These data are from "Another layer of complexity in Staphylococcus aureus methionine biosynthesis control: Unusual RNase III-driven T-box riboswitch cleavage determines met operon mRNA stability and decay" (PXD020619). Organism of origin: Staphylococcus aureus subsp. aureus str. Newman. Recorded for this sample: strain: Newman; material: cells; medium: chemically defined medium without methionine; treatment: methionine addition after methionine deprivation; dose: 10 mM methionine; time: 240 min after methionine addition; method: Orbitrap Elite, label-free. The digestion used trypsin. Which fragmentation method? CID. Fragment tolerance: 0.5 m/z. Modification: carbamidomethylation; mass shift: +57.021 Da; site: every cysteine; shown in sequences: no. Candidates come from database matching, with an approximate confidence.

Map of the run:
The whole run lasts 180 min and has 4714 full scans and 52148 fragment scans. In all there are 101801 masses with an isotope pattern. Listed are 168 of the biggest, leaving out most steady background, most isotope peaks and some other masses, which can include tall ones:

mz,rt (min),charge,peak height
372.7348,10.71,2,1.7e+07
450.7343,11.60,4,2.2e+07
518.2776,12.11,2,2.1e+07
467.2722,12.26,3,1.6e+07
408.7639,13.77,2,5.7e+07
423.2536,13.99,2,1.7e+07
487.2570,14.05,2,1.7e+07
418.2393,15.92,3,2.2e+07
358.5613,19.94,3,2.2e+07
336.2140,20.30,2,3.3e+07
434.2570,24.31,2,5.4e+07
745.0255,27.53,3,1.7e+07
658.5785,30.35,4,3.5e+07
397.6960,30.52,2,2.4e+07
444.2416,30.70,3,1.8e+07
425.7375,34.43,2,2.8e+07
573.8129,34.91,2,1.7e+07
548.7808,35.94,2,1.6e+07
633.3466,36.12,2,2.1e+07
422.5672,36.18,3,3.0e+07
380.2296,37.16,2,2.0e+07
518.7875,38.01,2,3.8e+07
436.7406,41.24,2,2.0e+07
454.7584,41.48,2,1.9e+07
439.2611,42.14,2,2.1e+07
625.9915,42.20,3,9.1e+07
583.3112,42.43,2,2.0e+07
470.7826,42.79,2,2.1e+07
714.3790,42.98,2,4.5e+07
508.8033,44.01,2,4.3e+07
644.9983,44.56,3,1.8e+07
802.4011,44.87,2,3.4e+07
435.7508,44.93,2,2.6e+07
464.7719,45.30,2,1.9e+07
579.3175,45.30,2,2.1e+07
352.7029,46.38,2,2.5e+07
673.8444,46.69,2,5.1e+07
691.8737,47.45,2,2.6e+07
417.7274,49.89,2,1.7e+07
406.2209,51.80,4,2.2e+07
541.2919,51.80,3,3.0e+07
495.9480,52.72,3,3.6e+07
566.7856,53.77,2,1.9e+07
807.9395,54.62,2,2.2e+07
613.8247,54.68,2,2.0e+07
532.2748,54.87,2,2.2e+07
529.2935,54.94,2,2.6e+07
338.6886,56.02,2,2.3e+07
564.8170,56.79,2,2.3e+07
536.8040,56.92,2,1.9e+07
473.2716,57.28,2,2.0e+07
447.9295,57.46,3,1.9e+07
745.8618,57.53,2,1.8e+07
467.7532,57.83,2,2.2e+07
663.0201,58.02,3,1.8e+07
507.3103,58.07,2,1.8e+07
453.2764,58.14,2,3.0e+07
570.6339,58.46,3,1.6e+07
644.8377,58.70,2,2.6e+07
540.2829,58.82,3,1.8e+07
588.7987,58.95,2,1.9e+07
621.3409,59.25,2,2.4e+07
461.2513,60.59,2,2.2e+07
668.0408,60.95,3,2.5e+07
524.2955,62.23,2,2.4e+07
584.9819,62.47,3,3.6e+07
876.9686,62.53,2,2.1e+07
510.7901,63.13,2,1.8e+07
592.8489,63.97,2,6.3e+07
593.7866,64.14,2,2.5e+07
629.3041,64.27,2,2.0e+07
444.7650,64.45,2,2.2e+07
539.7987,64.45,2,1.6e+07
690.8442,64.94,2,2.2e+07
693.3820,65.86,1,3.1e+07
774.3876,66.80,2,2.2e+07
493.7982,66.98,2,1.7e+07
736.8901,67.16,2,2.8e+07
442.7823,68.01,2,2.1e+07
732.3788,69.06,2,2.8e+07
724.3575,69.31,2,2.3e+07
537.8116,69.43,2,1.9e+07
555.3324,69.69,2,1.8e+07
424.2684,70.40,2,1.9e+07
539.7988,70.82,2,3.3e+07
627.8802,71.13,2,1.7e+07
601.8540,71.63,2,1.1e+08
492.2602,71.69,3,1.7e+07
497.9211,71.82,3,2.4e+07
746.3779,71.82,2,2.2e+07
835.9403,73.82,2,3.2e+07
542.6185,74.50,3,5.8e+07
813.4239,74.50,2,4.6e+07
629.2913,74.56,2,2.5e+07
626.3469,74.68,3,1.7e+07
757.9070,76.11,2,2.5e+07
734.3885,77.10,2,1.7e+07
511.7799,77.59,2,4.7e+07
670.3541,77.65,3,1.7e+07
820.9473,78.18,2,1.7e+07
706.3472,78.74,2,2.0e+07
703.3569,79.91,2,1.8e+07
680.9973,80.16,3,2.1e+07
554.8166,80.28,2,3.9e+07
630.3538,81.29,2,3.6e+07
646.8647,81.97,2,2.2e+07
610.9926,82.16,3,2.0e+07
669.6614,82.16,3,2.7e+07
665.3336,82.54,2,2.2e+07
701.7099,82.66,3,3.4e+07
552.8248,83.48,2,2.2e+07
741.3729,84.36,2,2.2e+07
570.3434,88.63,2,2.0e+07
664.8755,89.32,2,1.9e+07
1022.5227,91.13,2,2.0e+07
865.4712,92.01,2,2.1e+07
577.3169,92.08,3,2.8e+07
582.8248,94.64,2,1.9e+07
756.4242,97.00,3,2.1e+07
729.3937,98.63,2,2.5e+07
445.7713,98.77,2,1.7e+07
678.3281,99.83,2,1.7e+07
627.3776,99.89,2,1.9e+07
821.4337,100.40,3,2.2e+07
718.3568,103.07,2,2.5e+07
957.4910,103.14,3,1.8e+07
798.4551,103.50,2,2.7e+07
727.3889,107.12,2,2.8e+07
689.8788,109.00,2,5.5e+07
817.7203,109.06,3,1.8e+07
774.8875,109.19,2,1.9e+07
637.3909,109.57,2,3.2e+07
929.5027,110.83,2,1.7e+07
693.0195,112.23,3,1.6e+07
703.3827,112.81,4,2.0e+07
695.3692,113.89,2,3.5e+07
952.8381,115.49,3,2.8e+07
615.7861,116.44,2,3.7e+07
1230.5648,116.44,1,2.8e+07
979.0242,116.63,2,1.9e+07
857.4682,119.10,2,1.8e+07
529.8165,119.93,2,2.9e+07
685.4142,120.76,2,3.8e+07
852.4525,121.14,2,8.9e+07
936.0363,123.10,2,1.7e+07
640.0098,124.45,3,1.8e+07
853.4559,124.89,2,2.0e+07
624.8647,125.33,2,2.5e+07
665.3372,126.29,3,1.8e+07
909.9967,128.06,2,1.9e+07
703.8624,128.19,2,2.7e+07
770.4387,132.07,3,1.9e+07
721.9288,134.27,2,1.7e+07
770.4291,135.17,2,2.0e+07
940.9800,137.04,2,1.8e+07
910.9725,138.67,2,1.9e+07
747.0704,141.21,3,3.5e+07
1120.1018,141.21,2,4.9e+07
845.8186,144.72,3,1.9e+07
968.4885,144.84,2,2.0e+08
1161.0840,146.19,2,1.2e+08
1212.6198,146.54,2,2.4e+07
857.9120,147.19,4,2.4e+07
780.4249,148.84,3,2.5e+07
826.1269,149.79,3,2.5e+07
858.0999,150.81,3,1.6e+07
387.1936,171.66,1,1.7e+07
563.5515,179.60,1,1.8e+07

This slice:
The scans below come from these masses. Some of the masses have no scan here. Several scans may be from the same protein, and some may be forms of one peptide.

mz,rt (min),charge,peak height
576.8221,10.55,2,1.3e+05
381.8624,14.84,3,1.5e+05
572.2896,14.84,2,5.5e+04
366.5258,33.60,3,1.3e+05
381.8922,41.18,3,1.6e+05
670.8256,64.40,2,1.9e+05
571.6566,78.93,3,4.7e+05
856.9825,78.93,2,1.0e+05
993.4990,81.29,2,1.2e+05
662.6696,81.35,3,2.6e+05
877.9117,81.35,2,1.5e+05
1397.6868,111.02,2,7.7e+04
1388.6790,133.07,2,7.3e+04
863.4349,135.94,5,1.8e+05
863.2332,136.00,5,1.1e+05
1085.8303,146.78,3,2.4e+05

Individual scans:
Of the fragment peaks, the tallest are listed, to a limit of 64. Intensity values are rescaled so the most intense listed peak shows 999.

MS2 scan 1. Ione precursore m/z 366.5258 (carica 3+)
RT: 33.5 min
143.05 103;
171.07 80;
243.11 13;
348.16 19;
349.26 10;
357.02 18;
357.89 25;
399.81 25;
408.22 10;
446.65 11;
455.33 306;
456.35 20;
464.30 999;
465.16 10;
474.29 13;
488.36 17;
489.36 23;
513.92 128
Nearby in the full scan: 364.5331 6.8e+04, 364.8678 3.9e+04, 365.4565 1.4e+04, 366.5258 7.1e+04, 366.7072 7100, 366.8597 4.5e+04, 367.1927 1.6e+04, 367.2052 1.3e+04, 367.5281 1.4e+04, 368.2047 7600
Top hit: AVEKFDFNK
Estimated probability: 99%
Source protein: RNA polymerase sigma factor SigA (sigA, P0A0I8)
Peak assignments: [(143.05, "a2"), (171.07, "b2"), (399.81, "y6++"), (455.33, "y7-H2O++"), (464.30, "y7++"), (513.92, "y8++")]

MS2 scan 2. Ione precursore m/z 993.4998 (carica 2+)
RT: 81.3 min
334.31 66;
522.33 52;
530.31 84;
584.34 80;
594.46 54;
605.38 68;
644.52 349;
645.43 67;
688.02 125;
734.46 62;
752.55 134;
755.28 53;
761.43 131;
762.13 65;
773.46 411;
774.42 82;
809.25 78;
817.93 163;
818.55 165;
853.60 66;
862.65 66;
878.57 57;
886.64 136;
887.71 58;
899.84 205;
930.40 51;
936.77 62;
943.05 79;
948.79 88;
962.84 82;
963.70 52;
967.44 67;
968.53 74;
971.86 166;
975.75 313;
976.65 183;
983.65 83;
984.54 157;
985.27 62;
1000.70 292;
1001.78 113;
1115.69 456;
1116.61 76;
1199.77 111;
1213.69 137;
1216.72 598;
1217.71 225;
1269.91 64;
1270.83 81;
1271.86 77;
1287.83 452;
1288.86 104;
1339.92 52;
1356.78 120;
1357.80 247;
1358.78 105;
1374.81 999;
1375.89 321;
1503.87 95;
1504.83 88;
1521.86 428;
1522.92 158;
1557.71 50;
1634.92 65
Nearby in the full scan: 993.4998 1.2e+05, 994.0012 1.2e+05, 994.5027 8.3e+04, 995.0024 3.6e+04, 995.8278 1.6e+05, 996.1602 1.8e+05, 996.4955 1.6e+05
Top hit: TSYLFSATDNIENNIKR
Estimated probability: 99%
Source protein: Peptidase M16 family protein (NWMN_1188, A0A0H3K8A8)
Peak assignments: [(334.31, "b3-H2O"), (530.31, "y4"), (584.34, "a5"), (594.46, "b5-H2O"), (644.52, "y5"), (645.43, "y5 isotope"), (688.02, "y12++"), (752.55, "b7-H2O or y13-H2O++"), (761.43, "y13++"), (773.46, "y6"), (774.42, "y6 isotope"), (817.93, "y14++"), (853.60, "b8-H2O"), (886.64, "y7"), (887.71, "y7 isotope"), (899.84, "y15++"), (943.05, "y16++"), (968.53, "b9-H2O"), (983.65, "y8-NH3"), (984.54, "precursor-H2O++"), (1000.70, "y8"), (1001.78, "y8 isotope"), (1115.69, "y9"), (1116.61, "y9 isotope"), (1199.77, "y10-NH3"), (1213.69, "b11"), (1216.72, "y10"), (1217.71, "y10 isotope"), (1269.91, "y11-H2O"), (1270.83, "y11-NH3"), (1271.86, "y11-NH3 isotope"), (1287.83, "y11"), (1288.86, "y11 isotope"), (1356.78, "y12-H2O"), (1357.80, "y12-NH3"), (1358.78, "y12-NH3 isotope"), (1374.81, "y12"), (1375.89, "y12 isotope"), (1503.87, "y13-H2O"), (1521.86, "y13"), (1522.92, "y13 isotope"), (1634.92, "y14")]

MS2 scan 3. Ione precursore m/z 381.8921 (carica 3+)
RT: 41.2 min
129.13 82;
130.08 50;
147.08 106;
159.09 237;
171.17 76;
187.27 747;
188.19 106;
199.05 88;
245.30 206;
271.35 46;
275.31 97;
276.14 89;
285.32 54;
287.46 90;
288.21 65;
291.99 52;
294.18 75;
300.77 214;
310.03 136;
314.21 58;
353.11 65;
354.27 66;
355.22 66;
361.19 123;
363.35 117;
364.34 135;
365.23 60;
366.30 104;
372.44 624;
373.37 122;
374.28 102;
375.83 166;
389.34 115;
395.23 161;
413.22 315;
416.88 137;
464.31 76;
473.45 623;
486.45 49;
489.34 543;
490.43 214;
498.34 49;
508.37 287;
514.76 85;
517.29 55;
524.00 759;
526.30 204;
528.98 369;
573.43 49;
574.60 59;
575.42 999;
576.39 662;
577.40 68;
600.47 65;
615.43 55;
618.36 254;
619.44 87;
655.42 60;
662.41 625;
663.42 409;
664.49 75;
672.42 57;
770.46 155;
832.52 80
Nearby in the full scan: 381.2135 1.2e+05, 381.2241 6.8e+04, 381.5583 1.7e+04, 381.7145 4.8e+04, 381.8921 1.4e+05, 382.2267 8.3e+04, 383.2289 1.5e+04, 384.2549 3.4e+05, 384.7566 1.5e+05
Top hit: PTLTLEDVKK
Estimated probability: 99%
Source protein: RNA polymerase sigma factor SigA (sigA, P0A0I8)
Peak assignments: [(129.13, "y1-H2O"), (147.08, "y1"), (171.17, "a2"), (199.05, "b2"), (245.30, "y4++"), (275.31, "y2"), (294.18, "b3-H2O"), (300.77, "y5-H2O++"), (310.03, "y5++ or y8-H2O+++"), (366.30, "y6++"), (374.28, "y3"), (395.23, "b4-H2O"), (413.22, "b4"), (416.88, "y7++"), (464.31, "y8-H2O++"), (473.45, "y8++"), (489.34, "y4"), (490.43, "y4 isotope"), (508.37, "b5-H2O"), (524.00, "y9++"), (526.30, "b5"), (618.36, "y5"), (619.44, "y5 isotope"), (655.42, "b6"), (770.46, "b7"), (832.52, "y7")]

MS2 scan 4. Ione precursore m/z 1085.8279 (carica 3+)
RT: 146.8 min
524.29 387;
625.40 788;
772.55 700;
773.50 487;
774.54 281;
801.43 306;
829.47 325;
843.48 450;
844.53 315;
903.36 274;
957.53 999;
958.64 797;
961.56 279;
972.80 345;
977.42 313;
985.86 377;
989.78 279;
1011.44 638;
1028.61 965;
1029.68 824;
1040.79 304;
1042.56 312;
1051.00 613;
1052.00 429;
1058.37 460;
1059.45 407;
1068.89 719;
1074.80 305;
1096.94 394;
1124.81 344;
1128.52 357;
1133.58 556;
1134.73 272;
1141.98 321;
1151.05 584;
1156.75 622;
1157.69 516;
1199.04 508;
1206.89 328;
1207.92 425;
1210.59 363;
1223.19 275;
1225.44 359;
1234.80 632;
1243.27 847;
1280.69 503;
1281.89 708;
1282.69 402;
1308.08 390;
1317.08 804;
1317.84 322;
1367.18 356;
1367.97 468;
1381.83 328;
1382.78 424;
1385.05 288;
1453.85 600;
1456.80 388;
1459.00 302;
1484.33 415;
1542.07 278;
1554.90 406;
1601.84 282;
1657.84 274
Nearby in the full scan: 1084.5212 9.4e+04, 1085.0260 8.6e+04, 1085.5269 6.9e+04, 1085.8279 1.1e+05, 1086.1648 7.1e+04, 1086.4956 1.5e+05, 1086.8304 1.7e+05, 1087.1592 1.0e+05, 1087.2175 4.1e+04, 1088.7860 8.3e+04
Top hit: LFEKEEEDLFTAFAEDNAQANAFTSFDR
Estimated probability: 90%
Source protein: Peptidase M16 family protein (NWMN_1188, A0A0H3K8A8)
Peak assignments: [(524.29, "y4"), (625.40, "y5"), (772.55, "y6"), (843.48, "y7"), (844.53, "y7 isotope"), (957.53, "y8"), (1028.61, "y9"), (1133.58, "b9"), (1134.73, "b9 isotope"), (1156.75, "y10"), (1157.69, "y10 isotope"), (1280.69, "b10"), (1381.83, "b11"), (1456.80, "y13")]

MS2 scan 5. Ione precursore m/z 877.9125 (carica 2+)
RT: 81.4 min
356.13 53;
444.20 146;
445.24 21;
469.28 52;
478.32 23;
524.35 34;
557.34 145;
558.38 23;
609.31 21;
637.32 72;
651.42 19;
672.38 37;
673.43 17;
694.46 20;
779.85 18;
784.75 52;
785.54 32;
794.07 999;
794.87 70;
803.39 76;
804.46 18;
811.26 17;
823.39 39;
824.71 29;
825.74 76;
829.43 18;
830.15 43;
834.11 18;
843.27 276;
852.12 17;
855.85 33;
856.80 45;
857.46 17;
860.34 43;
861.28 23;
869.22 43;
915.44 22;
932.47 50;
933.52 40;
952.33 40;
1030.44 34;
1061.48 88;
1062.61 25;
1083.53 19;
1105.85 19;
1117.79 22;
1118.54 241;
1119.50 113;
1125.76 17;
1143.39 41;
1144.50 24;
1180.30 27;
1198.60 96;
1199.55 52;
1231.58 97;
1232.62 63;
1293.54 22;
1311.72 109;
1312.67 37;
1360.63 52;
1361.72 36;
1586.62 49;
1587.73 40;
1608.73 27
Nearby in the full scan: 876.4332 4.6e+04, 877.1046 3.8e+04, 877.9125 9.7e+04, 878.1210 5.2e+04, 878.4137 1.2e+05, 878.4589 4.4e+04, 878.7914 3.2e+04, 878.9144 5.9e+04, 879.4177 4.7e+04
Top hit: PAPEEIGEEMDLPAEK
Estimated probability: 99%
Source protein: RNA polymerase sigma factor SigA (sigA, P0A0I8)
Peak assignments: [(444.20, "y4"), (445.24, "y4 isotope"), (524.35, "b5"), (557.34, "y5"), (558.38, "y5 isotope"), (609.31, "a6"), (637.32, "b6"), (672.38, "y6"), (673.43, "y6 isotope"), (694.46, "b7"), (794.07, "y14++"), (803.39, "y7"), (804.46, "y7 isotope"), (823.39, "b8"), (915.44, "y8-NH3"), (932.47, "y8"), (952.33, "b9"), (1061.48, "y9"), (1062.61, "y9 isotope"), (1083.53, "b10"), (1118.54, "y10"), (1119.50, "y10 isotope"), (1198.60, "b11"), (1199.55, "b11 isotope"), (1231.58, "y11"), (1232.62, "y11 isotope"), (1293.54, "b12-H2O"), (1311.72, "b12"), (1312.67, "b12 isotope"), (1360.63, "y12"), (1361.72, "y12 isotope"), (1608.73, "b15")]

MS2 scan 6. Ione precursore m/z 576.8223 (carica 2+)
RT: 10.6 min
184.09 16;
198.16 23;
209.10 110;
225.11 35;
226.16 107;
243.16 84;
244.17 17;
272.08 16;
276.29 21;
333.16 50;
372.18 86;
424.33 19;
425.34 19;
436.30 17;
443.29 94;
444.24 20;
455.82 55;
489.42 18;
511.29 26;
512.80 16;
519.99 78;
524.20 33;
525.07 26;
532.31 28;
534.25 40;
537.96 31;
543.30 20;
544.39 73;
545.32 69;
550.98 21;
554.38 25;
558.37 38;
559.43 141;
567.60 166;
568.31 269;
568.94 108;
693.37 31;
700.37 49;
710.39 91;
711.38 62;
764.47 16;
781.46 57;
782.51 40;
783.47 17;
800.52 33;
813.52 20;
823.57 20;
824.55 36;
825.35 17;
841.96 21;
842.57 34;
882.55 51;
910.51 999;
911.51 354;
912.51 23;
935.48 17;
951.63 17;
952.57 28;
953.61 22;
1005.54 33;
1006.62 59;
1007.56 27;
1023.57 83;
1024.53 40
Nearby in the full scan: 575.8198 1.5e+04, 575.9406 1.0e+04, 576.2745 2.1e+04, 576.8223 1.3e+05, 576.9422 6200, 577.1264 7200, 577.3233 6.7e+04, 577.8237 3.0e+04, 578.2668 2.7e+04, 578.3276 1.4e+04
Top hit: NKPLQEAPQK
Estimated probability: 99%
Source protein: Peptidase M16 family protein (NWMN_1188, A0A0H3K8A8)
Peak assignments: [(225.11, "b2-H2O"), (226.16, "b2-NH3"), (243.16, "b2"), (372.18, "y3"), (436.30, "b4-NH3"), (443.29, "y4"), (444.24, "y4 isotope"), (455.82, "y8++"), (519.99, "y9++"), (554.38, "y5-H2O"), (567.60, "precursor-H2O++"), (693.37, "b6-NH3"), (700.37, "y6"), (710.39, "b6"), (781.46, "b7"), (813.52, "y7"), (910.51, "y8"), (911.51, "y8 isotope"), (1006.62, "b9"), (1007.56, "b9 isotope")]

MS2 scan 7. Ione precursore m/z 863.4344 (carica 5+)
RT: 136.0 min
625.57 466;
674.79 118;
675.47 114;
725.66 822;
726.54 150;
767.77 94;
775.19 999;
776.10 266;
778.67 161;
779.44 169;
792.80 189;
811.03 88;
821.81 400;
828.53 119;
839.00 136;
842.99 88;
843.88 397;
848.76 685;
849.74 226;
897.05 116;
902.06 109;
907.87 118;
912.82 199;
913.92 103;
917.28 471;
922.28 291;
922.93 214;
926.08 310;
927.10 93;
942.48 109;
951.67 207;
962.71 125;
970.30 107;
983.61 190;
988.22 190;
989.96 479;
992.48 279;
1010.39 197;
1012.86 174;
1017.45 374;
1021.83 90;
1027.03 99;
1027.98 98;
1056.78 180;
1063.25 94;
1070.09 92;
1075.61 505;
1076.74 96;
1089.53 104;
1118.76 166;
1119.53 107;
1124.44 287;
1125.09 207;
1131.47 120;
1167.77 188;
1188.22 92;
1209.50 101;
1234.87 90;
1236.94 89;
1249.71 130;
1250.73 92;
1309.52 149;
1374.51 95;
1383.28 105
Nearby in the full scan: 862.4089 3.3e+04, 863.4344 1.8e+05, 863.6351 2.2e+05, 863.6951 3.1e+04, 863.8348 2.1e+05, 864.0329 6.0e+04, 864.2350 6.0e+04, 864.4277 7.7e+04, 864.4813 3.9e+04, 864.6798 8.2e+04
Top hit: TFVTYTTQFGSLDNQFKPLGQDQFVTVPDGVAHFLEHK isolated at M+1
Estimated probability: 75%
Source protein: Peptidase M16 family protein (NWMN_1188, A0A0H3K8A8), if the peptide is right
Peak assignments: [(625.57, "y11++"), (725.66, "y13++"), (775.19, "y14++"), (821.81, "y22+++"), (848.76, "y15++"), (926.08, "b16++"), (942.48, "b8"), (989.96, "b17++ or y26+++"), (1075.61, "y29+++"), (1089.53, "b9"), (1167.77, "y21++"), (1249.71, "y11"), (1250.73, "y11 isotope")]

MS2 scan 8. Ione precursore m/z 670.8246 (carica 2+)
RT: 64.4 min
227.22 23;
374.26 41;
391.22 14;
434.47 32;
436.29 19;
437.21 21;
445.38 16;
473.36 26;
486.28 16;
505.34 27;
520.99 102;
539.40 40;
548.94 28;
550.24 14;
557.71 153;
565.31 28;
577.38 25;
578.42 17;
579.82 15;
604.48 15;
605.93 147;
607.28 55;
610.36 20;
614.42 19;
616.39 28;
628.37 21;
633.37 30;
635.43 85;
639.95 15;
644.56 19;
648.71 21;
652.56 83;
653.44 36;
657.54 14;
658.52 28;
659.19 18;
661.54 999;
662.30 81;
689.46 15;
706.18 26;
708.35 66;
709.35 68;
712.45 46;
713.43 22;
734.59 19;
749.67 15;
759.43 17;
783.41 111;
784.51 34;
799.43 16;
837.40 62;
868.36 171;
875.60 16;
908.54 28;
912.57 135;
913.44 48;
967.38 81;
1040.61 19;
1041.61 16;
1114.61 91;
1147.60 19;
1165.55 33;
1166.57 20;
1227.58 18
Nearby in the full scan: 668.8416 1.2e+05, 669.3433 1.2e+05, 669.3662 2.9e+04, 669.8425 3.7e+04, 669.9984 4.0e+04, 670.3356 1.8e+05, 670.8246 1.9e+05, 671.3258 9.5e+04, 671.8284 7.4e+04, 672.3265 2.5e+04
Top hit: ILFVCTGNTCR
Estimated probability: 99%
Source protein: Low molecular weight protein-tyrosine-phosphatase PtpB (ptpB, P0C5D3)
Peak assignments: [(227.22, "b2"), (374.26, "b3"), (473.36, "b4"), (550.24, "y4"), (557.71, "y9++"), (607.28, "y5"), (633.37, "b5"), (661.54, "precursor-H2O++"), (708.35, "y6"), (868.36, "y7"), (967.38, "y8"), (1114.61, "y9"), (1166.57, "b10")]

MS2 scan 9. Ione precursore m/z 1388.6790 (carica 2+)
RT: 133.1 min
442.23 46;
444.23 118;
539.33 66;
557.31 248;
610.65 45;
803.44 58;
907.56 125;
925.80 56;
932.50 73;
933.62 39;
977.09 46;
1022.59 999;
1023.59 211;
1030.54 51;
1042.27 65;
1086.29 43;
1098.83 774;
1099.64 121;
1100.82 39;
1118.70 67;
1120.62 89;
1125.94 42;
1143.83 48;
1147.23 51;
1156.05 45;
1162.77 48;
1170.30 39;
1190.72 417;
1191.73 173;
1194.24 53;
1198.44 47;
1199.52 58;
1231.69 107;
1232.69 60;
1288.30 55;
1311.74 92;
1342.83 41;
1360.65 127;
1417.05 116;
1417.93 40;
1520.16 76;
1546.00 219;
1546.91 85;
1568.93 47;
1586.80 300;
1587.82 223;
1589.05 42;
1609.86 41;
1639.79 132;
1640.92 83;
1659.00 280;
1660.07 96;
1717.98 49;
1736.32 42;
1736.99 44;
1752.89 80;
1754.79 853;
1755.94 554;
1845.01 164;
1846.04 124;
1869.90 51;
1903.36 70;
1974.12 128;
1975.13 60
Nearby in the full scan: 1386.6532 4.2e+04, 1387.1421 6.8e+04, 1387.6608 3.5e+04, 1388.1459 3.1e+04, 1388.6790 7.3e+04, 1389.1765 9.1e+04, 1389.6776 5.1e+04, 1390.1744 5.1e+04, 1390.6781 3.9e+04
Compared with scan 5, this peptide measures about 1021.53 Da heavier. Recurring here: that scan's y4, y5, y7, y8, y10, y11 and y12. Moved by the same mass: that scan's b5 to 1546.00 (b14 here), b6 to 1659.00 (b15 here), b8 to 1845.01 (b17 here), b9 to 1974.12 (b18 here).
Top hit: [Gln->pyro-Glu]-QLLQDLGRDPAPEEIGEEMDLPAEK
Estimated probability: 90%
Source protein: RNA polymerase sigma factor SigA (sigA, P0A0I8)
Peak assignments: [(444.23, "y4"), (539.33, "y5-H2O"), (557.31, "y5"), (803.44, "y7"), (907.56, "b8"), (932.50, "y8"), (933.62, "y8 isotope"), (1022.59, "b9"), (1023.59, "b9 isotope"), (1042.27, "y19++"), (1098.83, "y20++"), (1118.70, "y10"), (1147.23, "y21-H2O++"), (1156.05, "y21++"), (1162.77, "a11"), (1190.72, "b11"), (1191.73, "b11 isotope"), (1231.69, "y11"), (1232.69, "y11 isotope"), (1342.83, "y12-H2O"), (1360.65, "y12"), (1417.05, "b13"), (1417.93, "b13 isotope"), (1546.00, "b14"), (1546.91, "b14 isotope"), (1568.93, "y14-H2O"), (1586.80, "y14"), (1587.82, "y14 isotope"), (1639.79, "y15-H2O"), (1659.00, "b15"), (1660.07, "b15 isotope"), (1736.99, "y16-H2O"), (1754.79, "y16"), (1755.94, "y16 isotope"), (1845.01, "b17"), (1846.04, "b17 isotope"), (1869.90, "y17"), (1974.12, "b18"), (1975.13, "b18 isotope")]

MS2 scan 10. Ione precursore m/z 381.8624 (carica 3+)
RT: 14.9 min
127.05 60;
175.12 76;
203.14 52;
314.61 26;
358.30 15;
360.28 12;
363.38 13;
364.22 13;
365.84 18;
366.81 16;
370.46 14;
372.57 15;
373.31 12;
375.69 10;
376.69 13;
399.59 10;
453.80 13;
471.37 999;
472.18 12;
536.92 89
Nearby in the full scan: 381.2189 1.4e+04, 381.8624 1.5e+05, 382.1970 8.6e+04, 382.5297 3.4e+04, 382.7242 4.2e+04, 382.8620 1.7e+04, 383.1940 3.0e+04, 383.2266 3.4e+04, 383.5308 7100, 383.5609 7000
Top hit: AMYQQHPIR
Estimated probability: 98%
Source protein: Peptidase M16 family protein (NWMN_1188, A0A0H3K8A8)
Peak assignments: [(203.14, "b2"), (314.61, "y7+++"), (471.37, "y7++"), (536.92, "y8++")]

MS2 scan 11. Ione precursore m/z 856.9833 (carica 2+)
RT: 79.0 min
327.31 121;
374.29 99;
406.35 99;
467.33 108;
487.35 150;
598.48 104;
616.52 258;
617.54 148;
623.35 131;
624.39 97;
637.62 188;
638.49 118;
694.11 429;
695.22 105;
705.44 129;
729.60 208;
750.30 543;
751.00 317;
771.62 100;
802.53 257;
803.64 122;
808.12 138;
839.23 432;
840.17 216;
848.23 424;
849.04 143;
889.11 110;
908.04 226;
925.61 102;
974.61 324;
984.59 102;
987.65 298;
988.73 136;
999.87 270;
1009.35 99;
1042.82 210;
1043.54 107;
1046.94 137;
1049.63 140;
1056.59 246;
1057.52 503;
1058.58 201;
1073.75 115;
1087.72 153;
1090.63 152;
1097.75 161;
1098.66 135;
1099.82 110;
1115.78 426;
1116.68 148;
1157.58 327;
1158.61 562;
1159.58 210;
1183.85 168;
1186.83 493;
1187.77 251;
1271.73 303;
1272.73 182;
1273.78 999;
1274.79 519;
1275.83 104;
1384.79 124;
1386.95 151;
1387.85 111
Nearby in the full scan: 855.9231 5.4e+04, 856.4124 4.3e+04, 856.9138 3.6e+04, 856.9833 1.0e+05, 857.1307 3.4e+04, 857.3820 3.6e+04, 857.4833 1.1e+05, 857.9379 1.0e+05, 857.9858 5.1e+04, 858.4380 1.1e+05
Top hit: VNLLSAQEEIELAKR
Estimated probability: 99%
Source protein: RNA polymerase sigma factor SigA (sigA, P0A0I8)
Peak assignments: [(327.31, "b3"), (374.29, "y3"), (487.35, "y4"), (598.48, "b6"), (616.52, "y5"), (637.62, "y11++"), (694.11, "y12++"), (729.60, "y6"), (848.23, "precursor-H2O++"), (984.59, "b9"), (987.65, "y8"), (988.73, "y8 isotope"), (1097.75, "b10"), (1115.78, "y9"), (1116.68, "y9 isotope"), (1186.83, "y10"), (1187.77, "y10 isotope"), (1273.78, "y11"), (1274.79, "y11 isotope"), (1386.95, "y12"), (1387.85, "y12 isotope")]

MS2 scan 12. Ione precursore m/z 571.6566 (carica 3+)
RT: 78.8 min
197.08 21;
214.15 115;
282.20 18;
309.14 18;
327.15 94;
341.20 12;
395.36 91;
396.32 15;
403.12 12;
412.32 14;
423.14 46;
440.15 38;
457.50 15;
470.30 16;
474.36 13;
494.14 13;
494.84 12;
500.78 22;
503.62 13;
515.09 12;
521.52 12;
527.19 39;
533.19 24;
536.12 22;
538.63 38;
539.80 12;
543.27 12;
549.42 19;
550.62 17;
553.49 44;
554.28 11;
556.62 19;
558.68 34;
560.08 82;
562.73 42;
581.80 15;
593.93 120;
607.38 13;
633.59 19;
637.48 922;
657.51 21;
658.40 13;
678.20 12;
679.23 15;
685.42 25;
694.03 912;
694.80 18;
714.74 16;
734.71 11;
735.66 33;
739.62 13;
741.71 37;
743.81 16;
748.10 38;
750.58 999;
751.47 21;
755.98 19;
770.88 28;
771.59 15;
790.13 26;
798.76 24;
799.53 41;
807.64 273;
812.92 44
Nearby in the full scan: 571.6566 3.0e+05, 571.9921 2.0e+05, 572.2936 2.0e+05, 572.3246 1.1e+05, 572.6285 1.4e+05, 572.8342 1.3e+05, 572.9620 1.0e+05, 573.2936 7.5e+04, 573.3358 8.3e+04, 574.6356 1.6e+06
The same neutral mass as scan 11, at another charge and at about the same time. Shared peaks include scan 11's b3, y11++ and y12++.
Top hit: VNLLSAQEEIELAKR
Estimated probability: 99%
Source protein: RNA polymerase sigma factor SigA (sigA, P0A0I8)
Peak assignments: [(197.08, "b2-NH3"), (214.15, "b2"), (327.15, "b3"), (423.14, "b4-NH3"), (440.15, "b4"), (527.19, "b5"), (593.93, "y10++"), (637.48, "y11++"), (694.03, "y12++"), (750.58, "y13++"), (807.64, "y14++")]

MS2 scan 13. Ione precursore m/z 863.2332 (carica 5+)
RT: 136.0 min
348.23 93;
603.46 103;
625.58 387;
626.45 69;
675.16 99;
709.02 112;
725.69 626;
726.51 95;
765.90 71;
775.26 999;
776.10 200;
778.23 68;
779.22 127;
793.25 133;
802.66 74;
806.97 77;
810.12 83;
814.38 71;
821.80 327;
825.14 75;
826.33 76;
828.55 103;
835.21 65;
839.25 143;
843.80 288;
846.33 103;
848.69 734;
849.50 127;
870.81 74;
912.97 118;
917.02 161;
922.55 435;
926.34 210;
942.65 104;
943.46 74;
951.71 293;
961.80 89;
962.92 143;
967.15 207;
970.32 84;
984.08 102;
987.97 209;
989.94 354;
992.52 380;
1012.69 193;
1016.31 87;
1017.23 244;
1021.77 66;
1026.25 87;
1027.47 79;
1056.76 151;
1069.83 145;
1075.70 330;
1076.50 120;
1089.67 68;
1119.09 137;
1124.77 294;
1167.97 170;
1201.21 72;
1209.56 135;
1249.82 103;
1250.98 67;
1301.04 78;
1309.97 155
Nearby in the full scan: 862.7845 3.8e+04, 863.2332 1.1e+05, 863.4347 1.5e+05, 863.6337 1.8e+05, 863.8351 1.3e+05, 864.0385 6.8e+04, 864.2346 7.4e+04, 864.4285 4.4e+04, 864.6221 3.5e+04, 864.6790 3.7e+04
Top hit: TFVTYTTQFGSLDNQFKPLGQDQFVTVPDGVAHFLEHK
Estimated probability: 50%
Other candidates: TFVTYTTQFGSLDNQFKPIGQDQFVTVPDGVAHFLEHK 50%
Leucine and isoleucine cannot be told apart here.
Source protein: Peptidase M16 family protein (NWMN_1188, A0A0H3K8A8)
Peak assignments for the first candidate: [(348.23, "b3"), (625.58, "y11++"), (709.02, "y19+++"), (725.69, "y13++"), (775.26, "y14++"), (814.38, "b7"), (821.80, "y22+++"), (848.69, "y15++"), (942.65, "b8"), (943.46, "b8 isotope"), (989.94, "b17++ or y26+++"), (1075.70, "y29+++"), (1089.67, "b9"), (1119.09, "y20++"), (1167.97, "y21++"), (1249.82, "y11"), (1250.98, "y11 isotope")]

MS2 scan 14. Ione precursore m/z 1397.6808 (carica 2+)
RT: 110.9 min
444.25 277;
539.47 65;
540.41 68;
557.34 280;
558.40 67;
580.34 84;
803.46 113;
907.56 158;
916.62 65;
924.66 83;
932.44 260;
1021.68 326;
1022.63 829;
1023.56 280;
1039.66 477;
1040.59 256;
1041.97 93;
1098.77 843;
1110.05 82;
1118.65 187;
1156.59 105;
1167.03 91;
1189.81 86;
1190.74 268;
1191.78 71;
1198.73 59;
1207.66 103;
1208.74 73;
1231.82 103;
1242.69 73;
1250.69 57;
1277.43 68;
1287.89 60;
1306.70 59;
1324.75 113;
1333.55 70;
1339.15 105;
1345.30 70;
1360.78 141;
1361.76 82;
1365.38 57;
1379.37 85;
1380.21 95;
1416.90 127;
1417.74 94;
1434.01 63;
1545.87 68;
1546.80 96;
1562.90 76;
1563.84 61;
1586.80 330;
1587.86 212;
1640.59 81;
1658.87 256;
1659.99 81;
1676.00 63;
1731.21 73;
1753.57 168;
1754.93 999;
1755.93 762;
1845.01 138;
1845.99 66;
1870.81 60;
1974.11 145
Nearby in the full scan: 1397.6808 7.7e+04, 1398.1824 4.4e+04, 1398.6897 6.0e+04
Top hit: QLLQDLGRDPAPEEIGEEMDLPAEK isolated at M+1
Estimated probability: 60%
Other candidates: QLLQ[Deamidated]DLGRDPAPEEIGEEMDLPAEK 40%
The extra dalton could be deamidation or an isotope peak.
Source protein: RNA polymerase sigma factor SigA (sigA, P0A0I8)
Peak assignments for the first candidate: [(444.25, "y4"), (539.47, "y5-H2O"), (540.41, "y5-NH3"), (557.34, "y5"), (558.40, "y5 isotope"), (580.34, "b5-H2O"), (803.46, "y7"), (907.56, "b8-NH3"), (924.66, "b8"), (932.44, "y8"), (1021.68, "b9-H2O"), (1022.63, "b9-NH3"), (1023.56, "b9-NH3 isotope"), (1039.66, "b9"), (1040.59, "b9 isotope"), (1041.97, "y19++"), (1098.77, "y20++"), (1118.65, "y10 or b10-H2O"), (1189.81, "b11-H2O"), (1190.74, "b11-NH3"), (1191.78, "b11-NH3 isotope"), (1207.66, "b11"), (1208.74, "b11 isotope"), (1231.82, "y11"), (1287.89, "b12-NH3"), (1333.55, "y24++"), (1360.78, "y12"), (1361.76, "y12 isotope"), (1416.90, "b13-NH3"), (1417.74, "b13-NH3 isotope"), (1434.01, "b13"), (1545.87, "b14-NH3"), (1562.90, "b14"), (1563.84, "b14 isotope"), (1586.80, "y14"), (1587.86, "y14 isotope"), (1658.87, "b15-NH3"), (1659.99, "b15-NH3 isotope"), (1676.00, "b15"), (1754.93, "y16"), (1755.93, "y16 isotope"), (1845.01, "b17-NH3"), (1845.99, "b17-NH3 isotope"), (1974.11, "b18-NH3")]

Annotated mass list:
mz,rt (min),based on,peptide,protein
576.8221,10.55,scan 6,NKPLQEAPQK,Peptidase M16 family protein (A0A0H3K8A8)
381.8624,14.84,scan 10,AMYQQHPIR,Peptidase M16 family protein (A0A0H3K8A8)
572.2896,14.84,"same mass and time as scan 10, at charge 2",AMYQQHPIR,Peptidase M16 family protein (A0A0H3K8A8)
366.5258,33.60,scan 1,AVEKFDFNK,sigA
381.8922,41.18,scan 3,PTLTLEDVKK,sigA
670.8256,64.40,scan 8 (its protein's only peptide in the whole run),ILFVCTGNTCR,ptpB (rests on one peptide)
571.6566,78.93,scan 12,VNLLSAQEEIELAKR,sigA
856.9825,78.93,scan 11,VNLLSAQEEIELAKR,sigA
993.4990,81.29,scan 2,TSYLFSATDNIENNIKR,Peptidase M16 family protein (A0A0H3K8A8)
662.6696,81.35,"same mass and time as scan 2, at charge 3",TSYLFSATDNIENNIKR,Peptidase M16 family protein (A0A0H3K8A8)
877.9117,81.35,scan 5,PAPEEIGEEMDLPAEK,sigA
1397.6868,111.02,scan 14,QLLQDLGRDPAPEEIGEEMDLPAEK isolated at M+1 (uncertain),sigA
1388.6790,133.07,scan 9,[Gln->pyro-Glu]-QLLQDLGRDPAPEEIGEEMDLPAEK,sigA
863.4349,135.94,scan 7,TFVTYTTQFGSLDNQFKPLGQDQFVTVPDGVAHFLEHK isolated at M+1 (uncertain),"Peptidase M16 family protein (A0A0H3K8A8), if the peptide is right"
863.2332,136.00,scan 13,TFVTYTTQFGSLDNQFKPLGQDQFVTVPDGVAHFLEHK (I or L uncertain),Peptidase M16 family protein (A0A0H3K8A8)
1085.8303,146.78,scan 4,LFEKEEEDLFTAFAEDNAQANAFTSFDR,Peptidase M16 family protein (A0A0H3K8A8)

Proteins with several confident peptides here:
- Scans 1, 3, 5, 9, 11, 12 and 14: 5 peptides of RNA polymerase sigma factor SigA (sigA, P0A0I8). These scans cover residues 15-24, 109-123, 171-179 and 225-249 of its 368 residues.
- Scans 2, 4, 6, 10 and 13: 5 peptides of Peptidase M16 family protein (NWMN_1188, A0A0H3K8A8). These scans cover residues 35-117, 161-169 and 265-274 of its 428 residues. Scan 7 may belong here too.